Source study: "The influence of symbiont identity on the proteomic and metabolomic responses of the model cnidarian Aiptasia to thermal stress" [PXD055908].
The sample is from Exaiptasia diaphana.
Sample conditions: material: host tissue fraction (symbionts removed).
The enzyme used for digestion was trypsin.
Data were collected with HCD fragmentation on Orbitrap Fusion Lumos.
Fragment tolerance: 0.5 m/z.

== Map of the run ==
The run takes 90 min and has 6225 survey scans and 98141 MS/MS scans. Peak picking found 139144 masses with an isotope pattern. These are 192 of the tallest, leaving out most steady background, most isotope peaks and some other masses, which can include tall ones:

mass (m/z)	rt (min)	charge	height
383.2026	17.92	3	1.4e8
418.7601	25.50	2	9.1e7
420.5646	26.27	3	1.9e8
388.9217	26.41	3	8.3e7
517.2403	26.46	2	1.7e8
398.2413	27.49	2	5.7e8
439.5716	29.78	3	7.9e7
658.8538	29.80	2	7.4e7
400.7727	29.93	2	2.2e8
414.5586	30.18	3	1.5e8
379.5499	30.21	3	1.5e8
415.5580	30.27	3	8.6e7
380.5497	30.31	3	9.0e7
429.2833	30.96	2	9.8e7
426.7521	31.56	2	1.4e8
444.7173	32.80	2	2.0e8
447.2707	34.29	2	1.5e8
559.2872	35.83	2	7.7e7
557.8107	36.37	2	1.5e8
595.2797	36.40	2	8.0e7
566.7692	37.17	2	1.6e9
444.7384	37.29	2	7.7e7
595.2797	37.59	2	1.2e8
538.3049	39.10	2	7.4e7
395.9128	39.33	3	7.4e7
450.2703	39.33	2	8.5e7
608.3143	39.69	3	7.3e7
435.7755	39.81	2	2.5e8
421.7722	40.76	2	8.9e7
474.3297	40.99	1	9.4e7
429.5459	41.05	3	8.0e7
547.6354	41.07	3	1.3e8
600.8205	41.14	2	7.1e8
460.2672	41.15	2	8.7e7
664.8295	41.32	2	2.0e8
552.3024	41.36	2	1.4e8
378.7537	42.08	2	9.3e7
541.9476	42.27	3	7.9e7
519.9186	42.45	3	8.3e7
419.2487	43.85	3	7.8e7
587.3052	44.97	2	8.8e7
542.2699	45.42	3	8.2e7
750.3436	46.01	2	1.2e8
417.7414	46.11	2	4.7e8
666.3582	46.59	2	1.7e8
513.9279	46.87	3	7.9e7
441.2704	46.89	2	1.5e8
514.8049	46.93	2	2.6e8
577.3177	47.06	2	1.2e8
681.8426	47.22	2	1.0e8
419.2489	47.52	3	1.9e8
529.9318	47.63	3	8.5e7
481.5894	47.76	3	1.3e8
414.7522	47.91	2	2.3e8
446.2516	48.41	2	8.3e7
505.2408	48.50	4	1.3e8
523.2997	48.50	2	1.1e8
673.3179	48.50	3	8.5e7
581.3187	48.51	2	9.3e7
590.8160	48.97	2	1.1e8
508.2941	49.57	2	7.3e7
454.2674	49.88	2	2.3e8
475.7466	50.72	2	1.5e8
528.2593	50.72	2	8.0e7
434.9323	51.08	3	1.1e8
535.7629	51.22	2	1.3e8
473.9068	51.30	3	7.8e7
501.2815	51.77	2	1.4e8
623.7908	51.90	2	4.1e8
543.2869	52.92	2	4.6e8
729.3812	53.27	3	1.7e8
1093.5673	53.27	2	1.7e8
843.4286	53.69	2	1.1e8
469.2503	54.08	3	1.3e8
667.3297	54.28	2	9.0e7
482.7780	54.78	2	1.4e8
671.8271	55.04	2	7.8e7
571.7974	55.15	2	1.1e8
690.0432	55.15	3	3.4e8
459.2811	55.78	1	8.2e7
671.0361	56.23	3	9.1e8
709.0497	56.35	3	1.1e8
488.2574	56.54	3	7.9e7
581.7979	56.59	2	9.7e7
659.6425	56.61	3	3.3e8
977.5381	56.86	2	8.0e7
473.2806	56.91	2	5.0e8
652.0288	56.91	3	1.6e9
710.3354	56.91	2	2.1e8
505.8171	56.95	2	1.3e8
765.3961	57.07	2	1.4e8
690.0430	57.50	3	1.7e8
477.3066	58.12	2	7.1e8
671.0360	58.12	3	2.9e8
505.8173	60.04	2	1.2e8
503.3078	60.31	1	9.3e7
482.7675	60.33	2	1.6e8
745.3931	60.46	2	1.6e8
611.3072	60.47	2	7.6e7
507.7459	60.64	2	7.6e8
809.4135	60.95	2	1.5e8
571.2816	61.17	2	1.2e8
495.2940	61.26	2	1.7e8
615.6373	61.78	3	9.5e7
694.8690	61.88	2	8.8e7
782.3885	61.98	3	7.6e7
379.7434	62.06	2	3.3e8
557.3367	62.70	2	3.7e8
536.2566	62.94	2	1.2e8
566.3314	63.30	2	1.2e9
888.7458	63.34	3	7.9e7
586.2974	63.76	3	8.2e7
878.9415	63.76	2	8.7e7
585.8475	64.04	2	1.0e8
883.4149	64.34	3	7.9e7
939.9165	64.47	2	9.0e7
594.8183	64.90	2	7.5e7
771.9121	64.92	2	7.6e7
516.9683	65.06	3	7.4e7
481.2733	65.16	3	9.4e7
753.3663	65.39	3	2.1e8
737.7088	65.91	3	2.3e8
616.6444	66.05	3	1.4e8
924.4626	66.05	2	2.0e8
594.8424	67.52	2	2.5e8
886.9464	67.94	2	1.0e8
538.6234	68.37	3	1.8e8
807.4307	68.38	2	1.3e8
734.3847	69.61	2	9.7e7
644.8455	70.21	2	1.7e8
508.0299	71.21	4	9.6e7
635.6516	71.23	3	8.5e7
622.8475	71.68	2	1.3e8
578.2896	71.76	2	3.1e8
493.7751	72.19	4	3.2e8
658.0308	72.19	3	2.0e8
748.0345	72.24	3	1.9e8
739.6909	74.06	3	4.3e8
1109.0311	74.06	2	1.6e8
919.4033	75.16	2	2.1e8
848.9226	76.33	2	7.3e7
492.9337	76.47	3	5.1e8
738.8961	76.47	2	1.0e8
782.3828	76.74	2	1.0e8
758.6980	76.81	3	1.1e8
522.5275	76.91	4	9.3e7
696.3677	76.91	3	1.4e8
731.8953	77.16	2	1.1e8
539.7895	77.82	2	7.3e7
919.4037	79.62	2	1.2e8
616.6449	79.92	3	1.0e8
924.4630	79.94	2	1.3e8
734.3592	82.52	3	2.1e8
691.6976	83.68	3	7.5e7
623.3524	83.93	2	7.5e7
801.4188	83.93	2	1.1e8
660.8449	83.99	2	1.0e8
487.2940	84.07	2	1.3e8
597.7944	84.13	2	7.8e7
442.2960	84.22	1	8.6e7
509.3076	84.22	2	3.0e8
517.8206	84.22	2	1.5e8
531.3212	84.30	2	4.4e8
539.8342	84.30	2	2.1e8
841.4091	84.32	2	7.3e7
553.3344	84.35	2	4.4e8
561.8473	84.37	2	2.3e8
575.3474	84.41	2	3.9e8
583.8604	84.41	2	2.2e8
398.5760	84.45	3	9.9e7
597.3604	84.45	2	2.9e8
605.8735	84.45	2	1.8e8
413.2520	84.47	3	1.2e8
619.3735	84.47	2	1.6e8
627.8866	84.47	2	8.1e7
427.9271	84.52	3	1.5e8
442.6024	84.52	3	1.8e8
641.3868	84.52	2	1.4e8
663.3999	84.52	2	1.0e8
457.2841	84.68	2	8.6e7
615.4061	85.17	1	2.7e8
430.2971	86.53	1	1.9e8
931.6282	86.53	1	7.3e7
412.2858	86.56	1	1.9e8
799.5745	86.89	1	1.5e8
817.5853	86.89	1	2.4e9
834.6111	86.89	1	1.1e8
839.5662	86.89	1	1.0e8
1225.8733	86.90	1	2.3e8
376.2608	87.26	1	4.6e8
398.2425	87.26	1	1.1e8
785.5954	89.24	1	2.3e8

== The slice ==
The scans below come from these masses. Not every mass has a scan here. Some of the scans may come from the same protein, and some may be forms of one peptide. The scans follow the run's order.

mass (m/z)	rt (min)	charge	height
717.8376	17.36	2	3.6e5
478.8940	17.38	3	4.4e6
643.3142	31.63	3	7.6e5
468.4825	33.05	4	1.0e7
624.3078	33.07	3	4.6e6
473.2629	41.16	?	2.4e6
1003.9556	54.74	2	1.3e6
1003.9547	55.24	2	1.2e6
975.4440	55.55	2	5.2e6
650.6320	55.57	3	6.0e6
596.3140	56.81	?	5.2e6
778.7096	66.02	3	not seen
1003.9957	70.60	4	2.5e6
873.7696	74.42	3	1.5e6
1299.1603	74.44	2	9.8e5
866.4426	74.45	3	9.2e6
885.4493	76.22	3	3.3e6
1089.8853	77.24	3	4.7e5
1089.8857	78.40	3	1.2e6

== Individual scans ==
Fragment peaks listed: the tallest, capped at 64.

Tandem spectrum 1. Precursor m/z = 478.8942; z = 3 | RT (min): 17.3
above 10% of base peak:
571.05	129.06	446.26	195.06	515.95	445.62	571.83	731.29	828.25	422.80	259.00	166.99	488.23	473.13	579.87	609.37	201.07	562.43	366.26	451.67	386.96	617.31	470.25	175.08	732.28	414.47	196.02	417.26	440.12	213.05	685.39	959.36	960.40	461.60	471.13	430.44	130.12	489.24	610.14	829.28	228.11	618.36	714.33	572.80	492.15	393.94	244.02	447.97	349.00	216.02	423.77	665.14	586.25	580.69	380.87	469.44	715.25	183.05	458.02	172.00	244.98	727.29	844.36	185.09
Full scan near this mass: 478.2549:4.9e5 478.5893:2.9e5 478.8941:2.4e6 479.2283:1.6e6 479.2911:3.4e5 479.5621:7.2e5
Ion assignments: 515.95 is y9++ | 731.29 is y6 | 422.80 is y7++ | 259.00 is b2-H2O | 488.23 is y4 | 473.13 is prec-H2O+++ | 579.87 is y10++ | 366.26 is y6++ | 386.96 is y10+++ or b3-H2O | 617.31 is y5 | 470.25 is y4-H2O | 175.08 is y1 | 732.28 is y6 13C | 417.26 is y3 | 959.36 is y8 | 489.24 is y4 13C | 844.36 is y7
Best candidate: EM(ox)QADLNEANKR
Chance of being right: 0.99

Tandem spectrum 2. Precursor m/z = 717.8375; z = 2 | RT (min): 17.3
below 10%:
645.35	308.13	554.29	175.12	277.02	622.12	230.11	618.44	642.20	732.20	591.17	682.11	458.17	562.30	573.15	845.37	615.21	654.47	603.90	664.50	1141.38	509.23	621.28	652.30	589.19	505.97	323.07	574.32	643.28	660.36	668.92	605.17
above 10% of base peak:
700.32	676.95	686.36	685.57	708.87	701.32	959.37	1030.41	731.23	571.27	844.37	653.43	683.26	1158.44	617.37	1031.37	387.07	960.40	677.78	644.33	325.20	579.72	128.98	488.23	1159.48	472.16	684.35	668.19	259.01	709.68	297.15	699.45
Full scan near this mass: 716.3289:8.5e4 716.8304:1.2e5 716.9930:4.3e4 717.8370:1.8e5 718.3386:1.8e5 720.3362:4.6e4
Same neutral mass as scan 1, at another charge and at about the same time. Shared peaks include that scan's y1, y4, y5, y6, y7, y8 and y10++.
Ion assignments: 708.87 is prec-H2O++ | 959.37 is y8 | 1030.41 is y9 | 731.23 is y6 | 844.37 is y7 | 653.43 is y11++ | 1158.44 is y10 | 617.37 is y5 | 1031.37 is y9 13C | 387.07 is b3-H2O | 960.40 is y8 13C | 579.72 is y10++ | 488.23 is y4 | 1159.48 is y10 13C | 259.01 is b2-H2O | 175.12 is y1 | 277.02 is b2 | 618.44 is y5 13C | 732.20 is y6 13C | 591.17 is b5 | 573.15 is b5-H2O | 845.37 is y7 13C | 1141.38 is y10-NH3
Best candidate: EM(ox)QADLNEANKR
Chance of being right: 0.99

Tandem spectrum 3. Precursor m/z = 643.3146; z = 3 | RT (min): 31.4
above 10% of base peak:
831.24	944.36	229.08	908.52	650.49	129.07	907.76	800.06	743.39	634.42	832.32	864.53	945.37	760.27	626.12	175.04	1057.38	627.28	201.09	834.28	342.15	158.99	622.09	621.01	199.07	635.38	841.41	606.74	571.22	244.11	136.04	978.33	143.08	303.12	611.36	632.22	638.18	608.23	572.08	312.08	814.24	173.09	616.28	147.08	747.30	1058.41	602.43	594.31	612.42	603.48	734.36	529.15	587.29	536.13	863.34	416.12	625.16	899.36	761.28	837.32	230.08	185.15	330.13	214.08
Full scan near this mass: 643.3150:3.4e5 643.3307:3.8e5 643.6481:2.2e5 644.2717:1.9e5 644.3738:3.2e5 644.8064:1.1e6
Ion assignments: 650.49 is y11++ | 907.76 is y15++ | 800.06 is y13++ | 743.39 is y12++ | 864.53 is y14++ | 175.04 is y1 | 201.09 is b2 | 606.74 is y10++ | 571.22 is y9++ | 136.04 is immonium Y | 978.33 is y8 | 303.12 is y2 | 611.36 is b5-H2O or b11-H2O++ | 312.08 is b3-H2O | 173.09 is a2 | 734.36 is y12-H2O++ | 863.34 is y7 | 330.13 is b3
Best candidate: ISELE(cam)SAYDSSEKEKR
Chance of being right: 0.75

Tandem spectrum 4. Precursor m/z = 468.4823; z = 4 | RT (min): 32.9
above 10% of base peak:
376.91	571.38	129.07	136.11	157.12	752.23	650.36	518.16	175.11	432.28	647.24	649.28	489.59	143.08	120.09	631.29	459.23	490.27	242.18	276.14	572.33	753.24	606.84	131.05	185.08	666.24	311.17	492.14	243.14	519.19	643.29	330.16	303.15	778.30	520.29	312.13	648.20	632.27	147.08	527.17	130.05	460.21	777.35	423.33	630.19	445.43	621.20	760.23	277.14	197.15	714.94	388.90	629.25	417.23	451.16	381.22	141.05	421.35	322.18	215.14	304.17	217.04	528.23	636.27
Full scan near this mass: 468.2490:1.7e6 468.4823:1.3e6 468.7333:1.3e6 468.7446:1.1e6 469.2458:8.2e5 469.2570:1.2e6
Ion assignments: 571.38 is y9++ | 136.11 is immonium Y | 157.12 is y1-H2O | 650.36 is y11++ | 175.11 is y1 | 432.28 is y3 | 489.59 is y8++ | 606.84 is y10++ | 330.16 is b3 | 303.15 is y2 | 714.94 is y12++ | 388.90 is y6++
Best candidate: ISELESAYDSSEKEKR
Chance of being right: 0.99

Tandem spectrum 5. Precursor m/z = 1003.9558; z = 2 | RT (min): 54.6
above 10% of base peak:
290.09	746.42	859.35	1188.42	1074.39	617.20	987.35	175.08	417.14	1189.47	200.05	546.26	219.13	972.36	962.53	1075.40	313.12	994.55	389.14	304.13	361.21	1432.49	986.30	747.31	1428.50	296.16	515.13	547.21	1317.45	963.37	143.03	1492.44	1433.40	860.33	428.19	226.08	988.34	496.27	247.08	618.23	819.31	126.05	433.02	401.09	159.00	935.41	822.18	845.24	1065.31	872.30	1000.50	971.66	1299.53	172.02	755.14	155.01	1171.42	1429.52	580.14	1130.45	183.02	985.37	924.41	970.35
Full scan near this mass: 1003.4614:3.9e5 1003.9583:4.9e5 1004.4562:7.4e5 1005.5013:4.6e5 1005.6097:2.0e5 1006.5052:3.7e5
Ion assignments: 290.09 is b3 | 746.42 is y6 | 859.35 is y7 | 1188.42 is y10 | 1074.39 is y9 | 617.20 is y5 | 987.35 is y8 | 175.08 is y1 | 417.14 is y3 | 1189.47 is y10 13C | 546.26 is y4 | 1075.40 is y9 13C | 389.14 is b4 | 304.13 is y2 | 361.21 is a4 | 1432.49 is y12 | 747.31 is y6 13C | 1317.45 is y11 | 143.03 is b2 | 1433.40 is y12 13C | 860.33 is y7 13C | 988.34 is y8 13C | 618.23 is y5 13C | 819.31 is b7 | 1299.53 is y11-H2O | 1171.42 is y10-NH3 | 1130.45 is b10-H2O | 970.35 is y8-NH3
Best candidate: AAM(ox)VE(cam)DENSQLEAEIER
Chance of being right: 0.65
Next best: AAM(ox)VED(cam)ENSQLEAEIER (confidence 0.10)
Localization is not certain.

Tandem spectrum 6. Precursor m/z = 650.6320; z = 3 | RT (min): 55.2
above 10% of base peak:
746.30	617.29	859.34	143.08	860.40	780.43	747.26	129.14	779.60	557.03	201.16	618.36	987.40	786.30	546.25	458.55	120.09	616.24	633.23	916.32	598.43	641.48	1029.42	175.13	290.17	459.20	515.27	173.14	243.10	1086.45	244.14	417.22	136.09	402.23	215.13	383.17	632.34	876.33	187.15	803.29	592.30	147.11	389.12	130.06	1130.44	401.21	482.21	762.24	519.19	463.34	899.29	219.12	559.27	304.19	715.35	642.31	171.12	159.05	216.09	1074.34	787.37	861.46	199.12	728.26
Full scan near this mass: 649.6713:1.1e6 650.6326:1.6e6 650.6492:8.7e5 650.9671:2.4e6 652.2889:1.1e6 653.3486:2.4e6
Ion assignments: 746.30 is y6 | 617.29 is y5 | 859.34 is y7 | 143.08 is b2 | 860.40 is y7 13C | 747.26 is y6 13C | 618.36 is y5 13C | 987.40 is y8 | 546.25 is y4 | 633.23 is b6 | 175.13 is y1 | 290.17 is b3 | 417.22 is y3 | 876.33 is b8 | 389.12 is b4 | 482.21 is b9++ | 762.24 is b7 | 304.19 is y2
Best candidate: AAM(ox)VEDENSQLEAEIER
Chance of being right: 0.99

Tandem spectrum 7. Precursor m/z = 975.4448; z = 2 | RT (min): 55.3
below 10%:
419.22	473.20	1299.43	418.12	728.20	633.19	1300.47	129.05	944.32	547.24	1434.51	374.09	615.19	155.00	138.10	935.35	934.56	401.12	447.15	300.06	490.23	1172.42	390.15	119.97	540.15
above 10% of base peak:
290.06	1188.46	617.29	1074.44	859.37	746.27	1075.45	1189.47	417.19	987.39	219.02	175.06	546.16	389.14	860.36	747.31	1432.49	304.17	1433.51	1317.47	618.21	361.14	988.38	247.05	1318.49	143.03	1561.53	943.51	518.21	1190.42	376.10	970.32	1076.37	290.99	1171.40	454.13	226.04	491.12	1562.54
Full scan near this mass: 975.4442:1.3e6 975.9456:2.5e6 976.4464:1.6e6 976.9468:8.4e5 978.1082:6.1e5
The same neutral mass as scan 6, at another charge and at about the same time. Recurring here: scan 6's y1, y2, y3, y4, y5, y6, y7 and y8.
Ion assignments: 290.06 is b3 | 1188.46 is y10 | 617.29 is y5 | 1074.44 is y9 | 859.37 is y7 | 746.27 is y6 | 1075.45 is y9 13C | 1189.47 is y10 13C | 417.19 is y3 | 987.39 is y8 | 175.06 is y1 | 546.16 is y4 | 389.14 is b4 | 860.36 is y7 13C | 747.31 is y6 13C | 1432.49 is y12 | 304.17 is y2 | 1433.51 is y12 13C | 1317.47 is y11 | 618.21 is y5 13C | 361.14 is a4 | 988.38 is y8 13C | 1318.49 is y11 13C | 143.03 is b2 | 1561.53 is y13 | 518.21 is b5 | 970.32 is y8-NH3 | 1171.40 is y10-NH3 | 1562.54 is y13 13C | 1299.43 is y11-H2O | 418.12 is y3 13C | 728.20 is y6-H2O | 633.19 is b6 | 547.24 is y4 13C | 615.19 is b6-H2O | 935.35 is a9 | 490.23 is a5 | 1172.42 is y10-NH3 13C | 390.15 is b4 13C
Best candidate: AAM(ox)VEDENSQLEAEIER
Chance of being right: 0.99

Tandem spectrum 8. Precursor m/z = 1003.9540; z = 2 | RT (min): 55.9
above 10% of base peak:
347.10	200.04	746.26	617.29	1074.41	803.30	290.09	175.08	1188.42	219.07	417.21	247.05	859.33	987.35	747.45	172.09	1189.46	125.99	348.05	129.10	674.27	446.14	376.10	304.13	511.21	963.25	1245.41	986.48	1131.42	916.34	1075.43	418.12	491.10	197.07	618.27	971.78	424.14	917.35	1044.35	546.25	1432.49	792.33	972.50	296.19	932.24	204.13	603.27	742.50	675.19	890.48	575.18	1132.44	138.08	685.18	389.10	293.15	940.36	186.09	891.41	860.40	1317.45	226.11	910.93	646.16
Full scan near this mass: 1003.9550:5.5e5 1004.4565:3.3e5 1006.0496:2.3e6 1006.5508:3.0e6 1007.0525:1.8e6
Compared with scan 7, this peptide measures about 57.02 Da heavier. The peaks in common include scan 7's y5, y6, y7, y8, y9, y10, y11 and y12. Shifted by that mass: that scan's b2 to 200.04, b3 to 347.10, b4 to 446.14, b5 to 575.18.
Ion assignments: 347.10 is b3 | 200.04 is b2 | 746.26 is y6 | 617.29 is y5 | 1074.41 is y9 | 175.08 is y1 | 1188.42 is y10 | 417.21 is y3 | 859.33 is y7 | 987.35 is y8 | 747.45 is y6 13C | 172.09 is a2 | 1189.46 is y10 13C | 129.10 is b1 | 446.14 is b4 | 304.13 is y2 | 1131.42 is b10-NH3 | 916.34 is b8-NH3 | 1075.43 is y9 13C | 618.27 is y5 13C | 546.25 is y4 | 1432.49 is y12 | 575.18 is b5 | 1132.44 is b10-NH3 13C | 860.40 is y7 13C | 1317.45 is y11
Best candidate: (cam)-AAM(ox)VEDENSQLEAEIER
Chance of being right: 0.85

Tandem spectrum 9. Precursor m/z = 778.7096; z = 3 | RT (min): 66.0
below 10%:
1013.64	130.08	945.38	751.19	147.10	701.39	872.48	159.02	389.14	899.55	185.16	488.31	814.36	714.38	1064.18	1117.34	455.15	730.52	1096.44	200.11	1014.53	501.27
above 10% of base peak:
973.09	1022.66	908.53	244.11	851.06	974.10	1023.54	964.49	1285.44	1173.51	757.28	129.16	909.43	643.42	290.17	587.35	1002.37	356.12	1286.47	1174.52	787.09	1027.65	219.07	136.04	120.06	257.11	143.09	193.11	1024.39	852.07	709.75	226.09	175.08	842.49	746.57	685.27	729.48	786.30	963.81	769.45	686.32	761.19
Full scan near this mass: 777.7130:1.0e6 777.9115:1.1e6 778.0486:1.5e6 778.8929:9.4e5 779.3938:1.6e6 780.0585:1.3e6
Ion assignments: 973.09 is y16++ | 1022.66 is y17++ | 908.53 is y15++ | 851.06 is y14++ | 290.17 is b3 | 143.09 is b2 | 175.08 is y1 | 729.48 is y12++ | 786.30 is y13++ | 945.38 is b9-H2O | 389.14 is b4 | 1096.44 is y18++
Best candidate: AAM(ox)VEDENSQLEAEIERLNR isolated at M+1
Chance of being right: 0.99

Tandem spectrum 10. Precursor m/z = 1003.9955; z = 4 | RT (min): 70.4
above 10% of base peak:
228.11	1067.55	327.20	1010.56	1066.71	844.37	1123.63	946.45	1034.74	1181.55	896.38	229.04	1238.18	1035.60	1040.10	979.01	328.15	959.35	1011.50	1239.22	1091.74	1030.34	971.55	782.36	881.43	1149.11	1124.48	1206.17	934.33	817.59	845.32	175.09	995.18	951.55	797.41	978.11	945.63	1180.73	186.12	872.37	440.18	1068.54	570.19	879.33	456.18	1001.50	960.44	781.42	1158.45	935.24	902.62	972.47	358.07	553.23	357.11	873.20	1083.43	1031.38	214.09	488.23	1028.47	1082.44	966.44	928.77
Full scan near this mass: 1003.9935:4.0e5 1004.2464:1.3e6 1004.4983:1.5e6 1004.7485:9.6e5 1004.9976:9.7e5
Against scan 1, the neutral mass is about 2578.29 Da heavier. Shared peaks include that scan's y1, y4, y7 and y8.
Ion assignments: 228.11 is b2 | 327.20 is b3 | 1010.56 is y17++ | 1066.71 is y18++ | 844.37 is y7 | 1123.63 is y19++ | 946.45 is y16++ | 1181.55 is b21-H2O++ or y20++ | 896.38 is b8 | 1238.18 is y21++ | 959.35 is y8 | 1030.34 is y9 | 881.43 is y15++ | 1149.11 is y30+++ | 845.32 is y7 13C | 175.09 is y1 | 797.41 is b7 | 440.18 is b4 | 879.33 is b8-NH3 | 960.44 is y8 13C | 1158.45 is y10 | 1031.38 is y9 13C | 488.23 is y4 | 1082.44 is b10
Best candidate: INVLENNVGELNTQNDILEEQAKEM(ox)QADLNEANKR
Chance of being right: 0.99

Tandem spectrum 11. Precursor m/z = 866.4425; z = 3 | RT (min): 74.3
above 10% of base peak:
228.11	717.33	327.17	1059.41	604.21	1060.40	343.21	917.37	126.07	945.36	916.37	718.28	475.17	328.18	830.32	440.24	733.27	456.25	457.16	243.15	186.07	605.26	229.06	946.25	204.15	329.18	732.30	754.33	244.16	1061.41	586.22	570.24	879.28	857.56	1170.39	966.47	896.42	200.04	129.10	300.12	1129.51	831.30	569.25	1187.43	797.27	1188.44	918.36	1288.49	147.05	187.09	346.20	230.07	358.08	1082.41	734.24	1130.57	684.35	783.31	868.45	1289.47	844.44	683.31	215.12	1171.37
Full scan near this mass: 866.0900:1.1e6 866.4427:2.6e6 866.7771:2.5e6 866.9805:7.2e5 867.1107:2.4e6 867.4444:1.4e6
Against scan 10, this peptide measures about 1415.65 Da lighter. The peaks in common include that scan's b2, b3, b4, b7, b8 and b10.
Ion assignments: 228.11 is b2 | 717.33 is y6 | 327.17 is b3 | 1059.41 is y9 | 604.21 is y5 | 1060.40 is y9 13C | 945.36 is y8 | 718.28 is y6 13C | 475.17 is y4 | 830.32 is y7 | 440.24 is b4 | 605.26 is y5 13C | 946.25 is y8 13C | 586.22 is y5-H2O | 879.28 is b8-NH3 | 896.42 is b8 | 200.04 is a2 or y2-H2O | 129.10 is y1-H2O | 831.30 is y7 13C | 569.25 is b5 | 1187.43 is y10 | 797.27 is b7 | 1288.49 is y11 | 147.05 is y1 | 346.20 is y3 | 1082.41 is b10 | 868.45 is a8 | 1289.47 is y11 13C | 683.31 is b6
Best candidate: INVLENNVGELNTQNDILEEQAK
Chance of being right: 0.99

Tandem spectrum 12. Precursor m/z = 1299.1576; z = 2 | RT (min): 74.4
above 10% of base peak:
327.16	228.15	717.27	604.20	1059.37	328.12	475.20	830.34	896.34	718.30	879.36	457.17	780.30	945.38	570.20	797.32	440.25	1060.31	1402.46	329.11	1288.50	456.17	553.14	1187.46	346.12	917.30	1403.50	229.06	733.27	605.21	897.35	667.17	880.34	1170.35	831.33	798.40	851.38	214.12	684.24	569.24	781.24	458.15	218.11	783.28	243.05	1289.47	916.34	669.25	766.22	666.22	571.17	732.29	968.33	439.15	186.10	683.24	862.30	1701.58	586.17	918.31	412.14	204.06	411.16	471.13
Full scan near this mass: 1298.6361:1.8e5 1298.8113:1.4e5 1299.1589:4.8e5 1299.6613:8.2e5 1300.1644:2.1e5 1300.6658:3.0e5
Same neutral mass as scan 11, at another charge and at about the same time. Shared peaks include that scan's y4, y5, y6, y7, y8, y9, y10 and y11.
Ion assignments: 327.16 is b3 | 228.15 is b2 | 717.27 is y6 | 604.20 is y5 | 1059.37 is y9 | 475.20 is y4 | 830.34 is y7 | 896.34 is b8 | 718.30 is y6 13C | 879.36 is b8-NH3 | 457.17 is y4-H2O | 780.30 is b7-NH3 | 945.38 is y8 | 797.32 is b7 | 440.25 is b4 | 1060.31 is y9 13C | 1402.46 is y12 | 1288.50 is y11 | 1187.46 is y10 | 346.12 is y3 | 1403.50 is y12 13C | 605.21 is y5 13C | 897.35 is b8 13C | 880.34 is b8-NH3 13C | 831.33 is y7 13C | 798.40 is b7 13C | 851.38 is y15++ | 569.24 is b5 | 781.24 is b7-NH3 13C | 218.11 is y2 | 1289.47 is y11 13C | 666.22 is b6-NH3 | 683.24 is b6 | 586.17 is y5-H2O | 412.14 is a4
Best candidate: INVLENNVGELNTQNDILEEQAK
Chance of being right: 0.99

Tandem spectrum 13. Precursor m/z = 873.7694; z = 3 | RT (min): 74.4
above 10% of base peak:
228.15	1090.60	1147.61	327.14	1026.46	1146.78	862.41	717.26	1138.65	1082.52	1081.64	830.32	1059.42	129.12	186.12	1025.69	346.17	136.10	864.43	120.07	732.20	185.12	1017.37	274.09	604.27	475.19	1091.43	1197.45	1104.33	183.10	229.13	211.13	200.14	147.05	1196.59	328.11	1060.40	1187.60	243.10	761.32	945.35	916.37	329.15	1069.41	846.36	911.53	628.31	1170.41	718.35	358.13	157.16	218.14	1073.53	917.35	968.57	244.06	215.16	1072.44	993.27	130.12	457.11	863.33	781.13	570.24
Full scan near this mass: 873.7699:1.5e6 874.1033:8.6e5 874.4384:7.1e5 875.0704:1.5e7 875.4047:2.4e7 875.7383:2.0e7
Compared with scan 11, this peptide measures about 21.98 Da heavier. Recurring here: scan 11's y3, y4, y5, y6, y7, y8, y9 and y10. Shifted by that mass: that scan's b10 to 1104.33.
Ion assignments: 228.15 is b2 | 1090.60 is y19++ | 327.14 is b3 | 1026.46 is y18++ | 862.41 is y15++ | 717.26 is y6 | 830.32 is y7 | 1059.42 is y9 | 129.12 is y1-H2O | 346.17 is y3 | 604.27 is y5 | 475.19 is y4 | 1104.33 is b10 | 211.13 is b2-NH3 | 200.14 is a2 or y2-H2O | 147.05 is y1 | 1196.59 is y21++ | 1060.40 is y9 13C | 1187.60 is y10 | 945.35 is y8 | 718.35 is y6 13C | 218.14 is y2 | 457.11 is y4-H2O | 781.13 is b14++
Best candidate: INVLENNVGELNTQNDILEEQAK, carrying a sodium ion in place of a proton (+21.982 Da) at an undetermined site
Chance of being right: 0.90

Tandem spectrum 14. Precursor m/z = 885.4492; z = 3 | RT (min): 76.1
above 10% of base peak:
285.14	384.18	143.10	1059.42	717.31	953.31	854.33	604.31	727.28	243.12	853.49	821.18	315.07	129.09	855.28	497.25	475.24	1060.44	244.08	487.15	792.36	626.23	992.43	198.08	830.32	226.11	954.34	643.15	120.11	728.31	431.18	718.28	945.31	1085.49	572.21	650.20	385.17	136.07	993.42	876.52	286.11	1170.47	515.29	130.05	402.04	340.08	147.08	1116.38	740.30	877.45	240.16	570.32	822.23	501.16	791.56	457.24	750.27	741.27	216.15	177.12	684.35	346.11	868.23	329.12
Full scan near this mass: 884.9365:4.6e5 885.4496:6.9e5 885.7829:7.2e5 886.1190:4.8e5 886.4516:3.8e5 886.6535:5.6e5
Relative to scan 11, the neutral mass is about 57.02 Da heavier. Shared peaks include that scan's y1, y3, y4, y5, y6, y7, y8 and y9. Shifted by that mass: that scan's b2 to 285.14, b3 to 384.18, b4 to 497.25, b5 to 626.23, b6 to 740.30.
Ion assignments: 285.14 is b2 | 384.18 is b3 | 143.10 is a1 | 1059.42 is y9 | 717.31 is y6 | 953.31 is b8 | 854.33 is b7 | 604.31 is y5 | 129.09 is y1-H2O | 855.28 is b7 13C | 497.25 is b4 | 475.24 is y4 | 1060.44 is y9 13C | 626.23 is b5 | 830.32 is y7 | 954.34 is b8 13C | 718.28 is y6 13C | 945.31 is y8 | 385.17 is b3 13C | 1170.47 is y10-NH3 | 147.08 is y1 | 740.30 is b6 | 570.32 is b10++ | 457.24 is y4-H2O | 346.11 is y3 | 329.12 is y3-NH3
Best candidate: (cam)-INVLENNVGELNTQNDILEEQAK
Chance of being right: 0.75

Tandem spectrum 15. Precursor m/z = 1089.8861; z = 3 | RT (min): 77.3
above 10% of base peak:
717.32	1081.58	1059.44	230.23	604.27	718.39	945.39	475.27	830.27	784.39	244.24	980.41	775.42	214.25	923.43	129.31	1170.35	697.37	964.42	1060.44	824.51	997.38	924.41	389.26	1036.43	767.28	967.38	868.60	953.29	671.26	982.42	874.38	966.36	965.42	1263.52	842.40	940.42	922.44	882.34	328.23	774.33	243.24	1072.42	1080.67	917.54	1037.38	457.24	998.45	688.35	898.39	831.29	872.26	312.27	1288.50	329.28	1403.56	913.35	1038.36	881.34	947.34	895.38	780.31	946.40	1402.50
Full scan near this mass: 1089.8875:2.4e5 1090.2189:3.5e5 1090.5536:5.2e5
Ion assignments: 717.32 is y6 | 1059.44 is y9 | 604.27 is y5 | 945.39 is y8 | 475.27 is y4 | 830.27 is y7 | 784.39 is b6 | 1060.44 is y9 13C | 997.38 is b8 | 671.26 is b5 | 898.39 is b7 | 1288.50 is y11 | 1403.56 is y12 13C | 946.40 is y8 13C | 1402.50 is y12
Best candidate: (cam)-QLEDKINVLENNVGELNTQNDILEEQAK
Chance of being right: 0.10
Next best: QLE(cam)DKINVLENNVGELNTQNDILEEQAK (confidence 0.10); QLED(cam)KINVLENNVGELNTQNDILEEQAK (confidence 0.10)
Localization is not certain.

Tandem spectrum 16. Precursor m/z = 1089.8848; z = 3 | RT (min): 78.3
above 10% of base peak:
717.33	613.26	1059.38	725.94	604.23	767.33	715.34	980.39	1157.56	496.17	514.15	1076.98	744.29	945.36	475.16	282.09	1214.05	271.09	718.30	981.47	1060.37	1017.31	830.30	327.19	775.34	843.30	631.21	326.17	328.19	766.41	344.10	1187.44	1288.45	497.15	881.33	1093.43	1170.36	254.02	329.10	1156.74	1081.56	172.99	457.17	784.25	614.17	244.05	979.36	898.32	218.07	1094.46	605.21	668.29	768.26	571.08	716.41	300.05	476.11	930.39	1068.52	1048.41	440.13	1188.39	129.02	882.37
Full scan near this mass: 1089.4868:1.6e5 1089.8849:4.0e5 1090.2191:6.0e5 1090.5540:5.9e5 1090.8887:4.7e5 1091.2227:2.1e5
Ion assignments: -
Best candidate: not identified

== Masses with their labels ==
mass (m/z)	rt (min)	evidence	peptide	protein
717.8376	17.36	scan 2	EM(ox)QADLNEANKR	Uncharacterized protein (A0A913WWE5)
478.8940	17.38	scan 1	EM(ox)QADLNEANKR	Uncharacterized protein (A0A913WWE5)
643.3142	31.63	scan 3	ISELE(cam)SAYDSSEKEKR (uncertain)	Uncharacterized protein (A0A913WWE5), if the peptide is right
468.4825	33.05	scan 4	ISELESAYDSSEKEKR	Uncharacterized protein (A0A913WWE5)
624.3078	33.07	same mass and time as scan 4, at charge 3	ISELESAYDSSEKEKR	Uncharacterized protein (A0A913WWE5)
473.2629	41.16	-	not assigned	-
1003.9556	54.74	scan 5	AAM(ox)VE(cam)DENSQLEAEIER (uncertain)	Uncharacterized protein (A0A913WWE5), if the peptide is right
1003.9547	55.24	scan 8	(cam)-AAM(ox)VEDENSQLEAEIER	Uncharacterized protein (A0A913WWE5)
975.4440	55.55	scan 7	AAM(ox)VEDENSQLEAEIER	Uncharacterized protein (A0A913WWE5)
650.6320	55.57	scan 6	AAM(ox)VEDENSQLEAEIER	Uncharacterized protein (A0A913WWE5)
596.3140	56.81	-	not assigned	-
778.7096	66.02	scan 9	AAM(ox)VEDENSQLEAEIERLNR isolated at M+1	Uncharacterized protein (A0A913WWE5)
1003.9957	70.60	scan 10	INVLENNVGELNTQNDILEEQAKEM(ox)QADLNEANKR	Uncharacterized protein (A0A913WWE5)
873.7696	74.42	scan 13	INVLENNVGELNTQNDILEEQAK, carrying a sodium ion in place of a proton (+21.982 Da) at an undetermined site	Uncharacterized protein (A0A913WWE5)
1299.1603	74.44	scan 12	INVLENNVGELNTQNDILEEQAK	Uncharacterized protein (A0A913WWE5)
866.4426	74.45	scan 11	INVLENNVGELNTQNDILEEQAK	Uncharacterized protein (A0A913WWE5)
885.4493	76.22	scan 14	(cam)-INVLENNVGELNTQNDILEEQAK (uncertain)	Uncharacterized protein (A0A913WWE5), if the peptide is right
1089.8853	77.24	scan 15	(cam)-QLEDKINVLENNVGELNTQNDILEEQAK (only a guess)	Uncharacterized protein (A0A913WWE5), if the peptide is right
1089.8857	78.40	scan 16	not assigned	-

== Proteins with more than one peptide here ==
- Scans 1, 2, 4, 6, 7, 8, 9, 10, 11, 12 and 13: 6 peptides of Uncharacterized protein (A0A913WWE5). These scans cover residues 590-644 and 653-668 of its 2825 residues. Scans 3, 5, 14 and 15 may belong here too.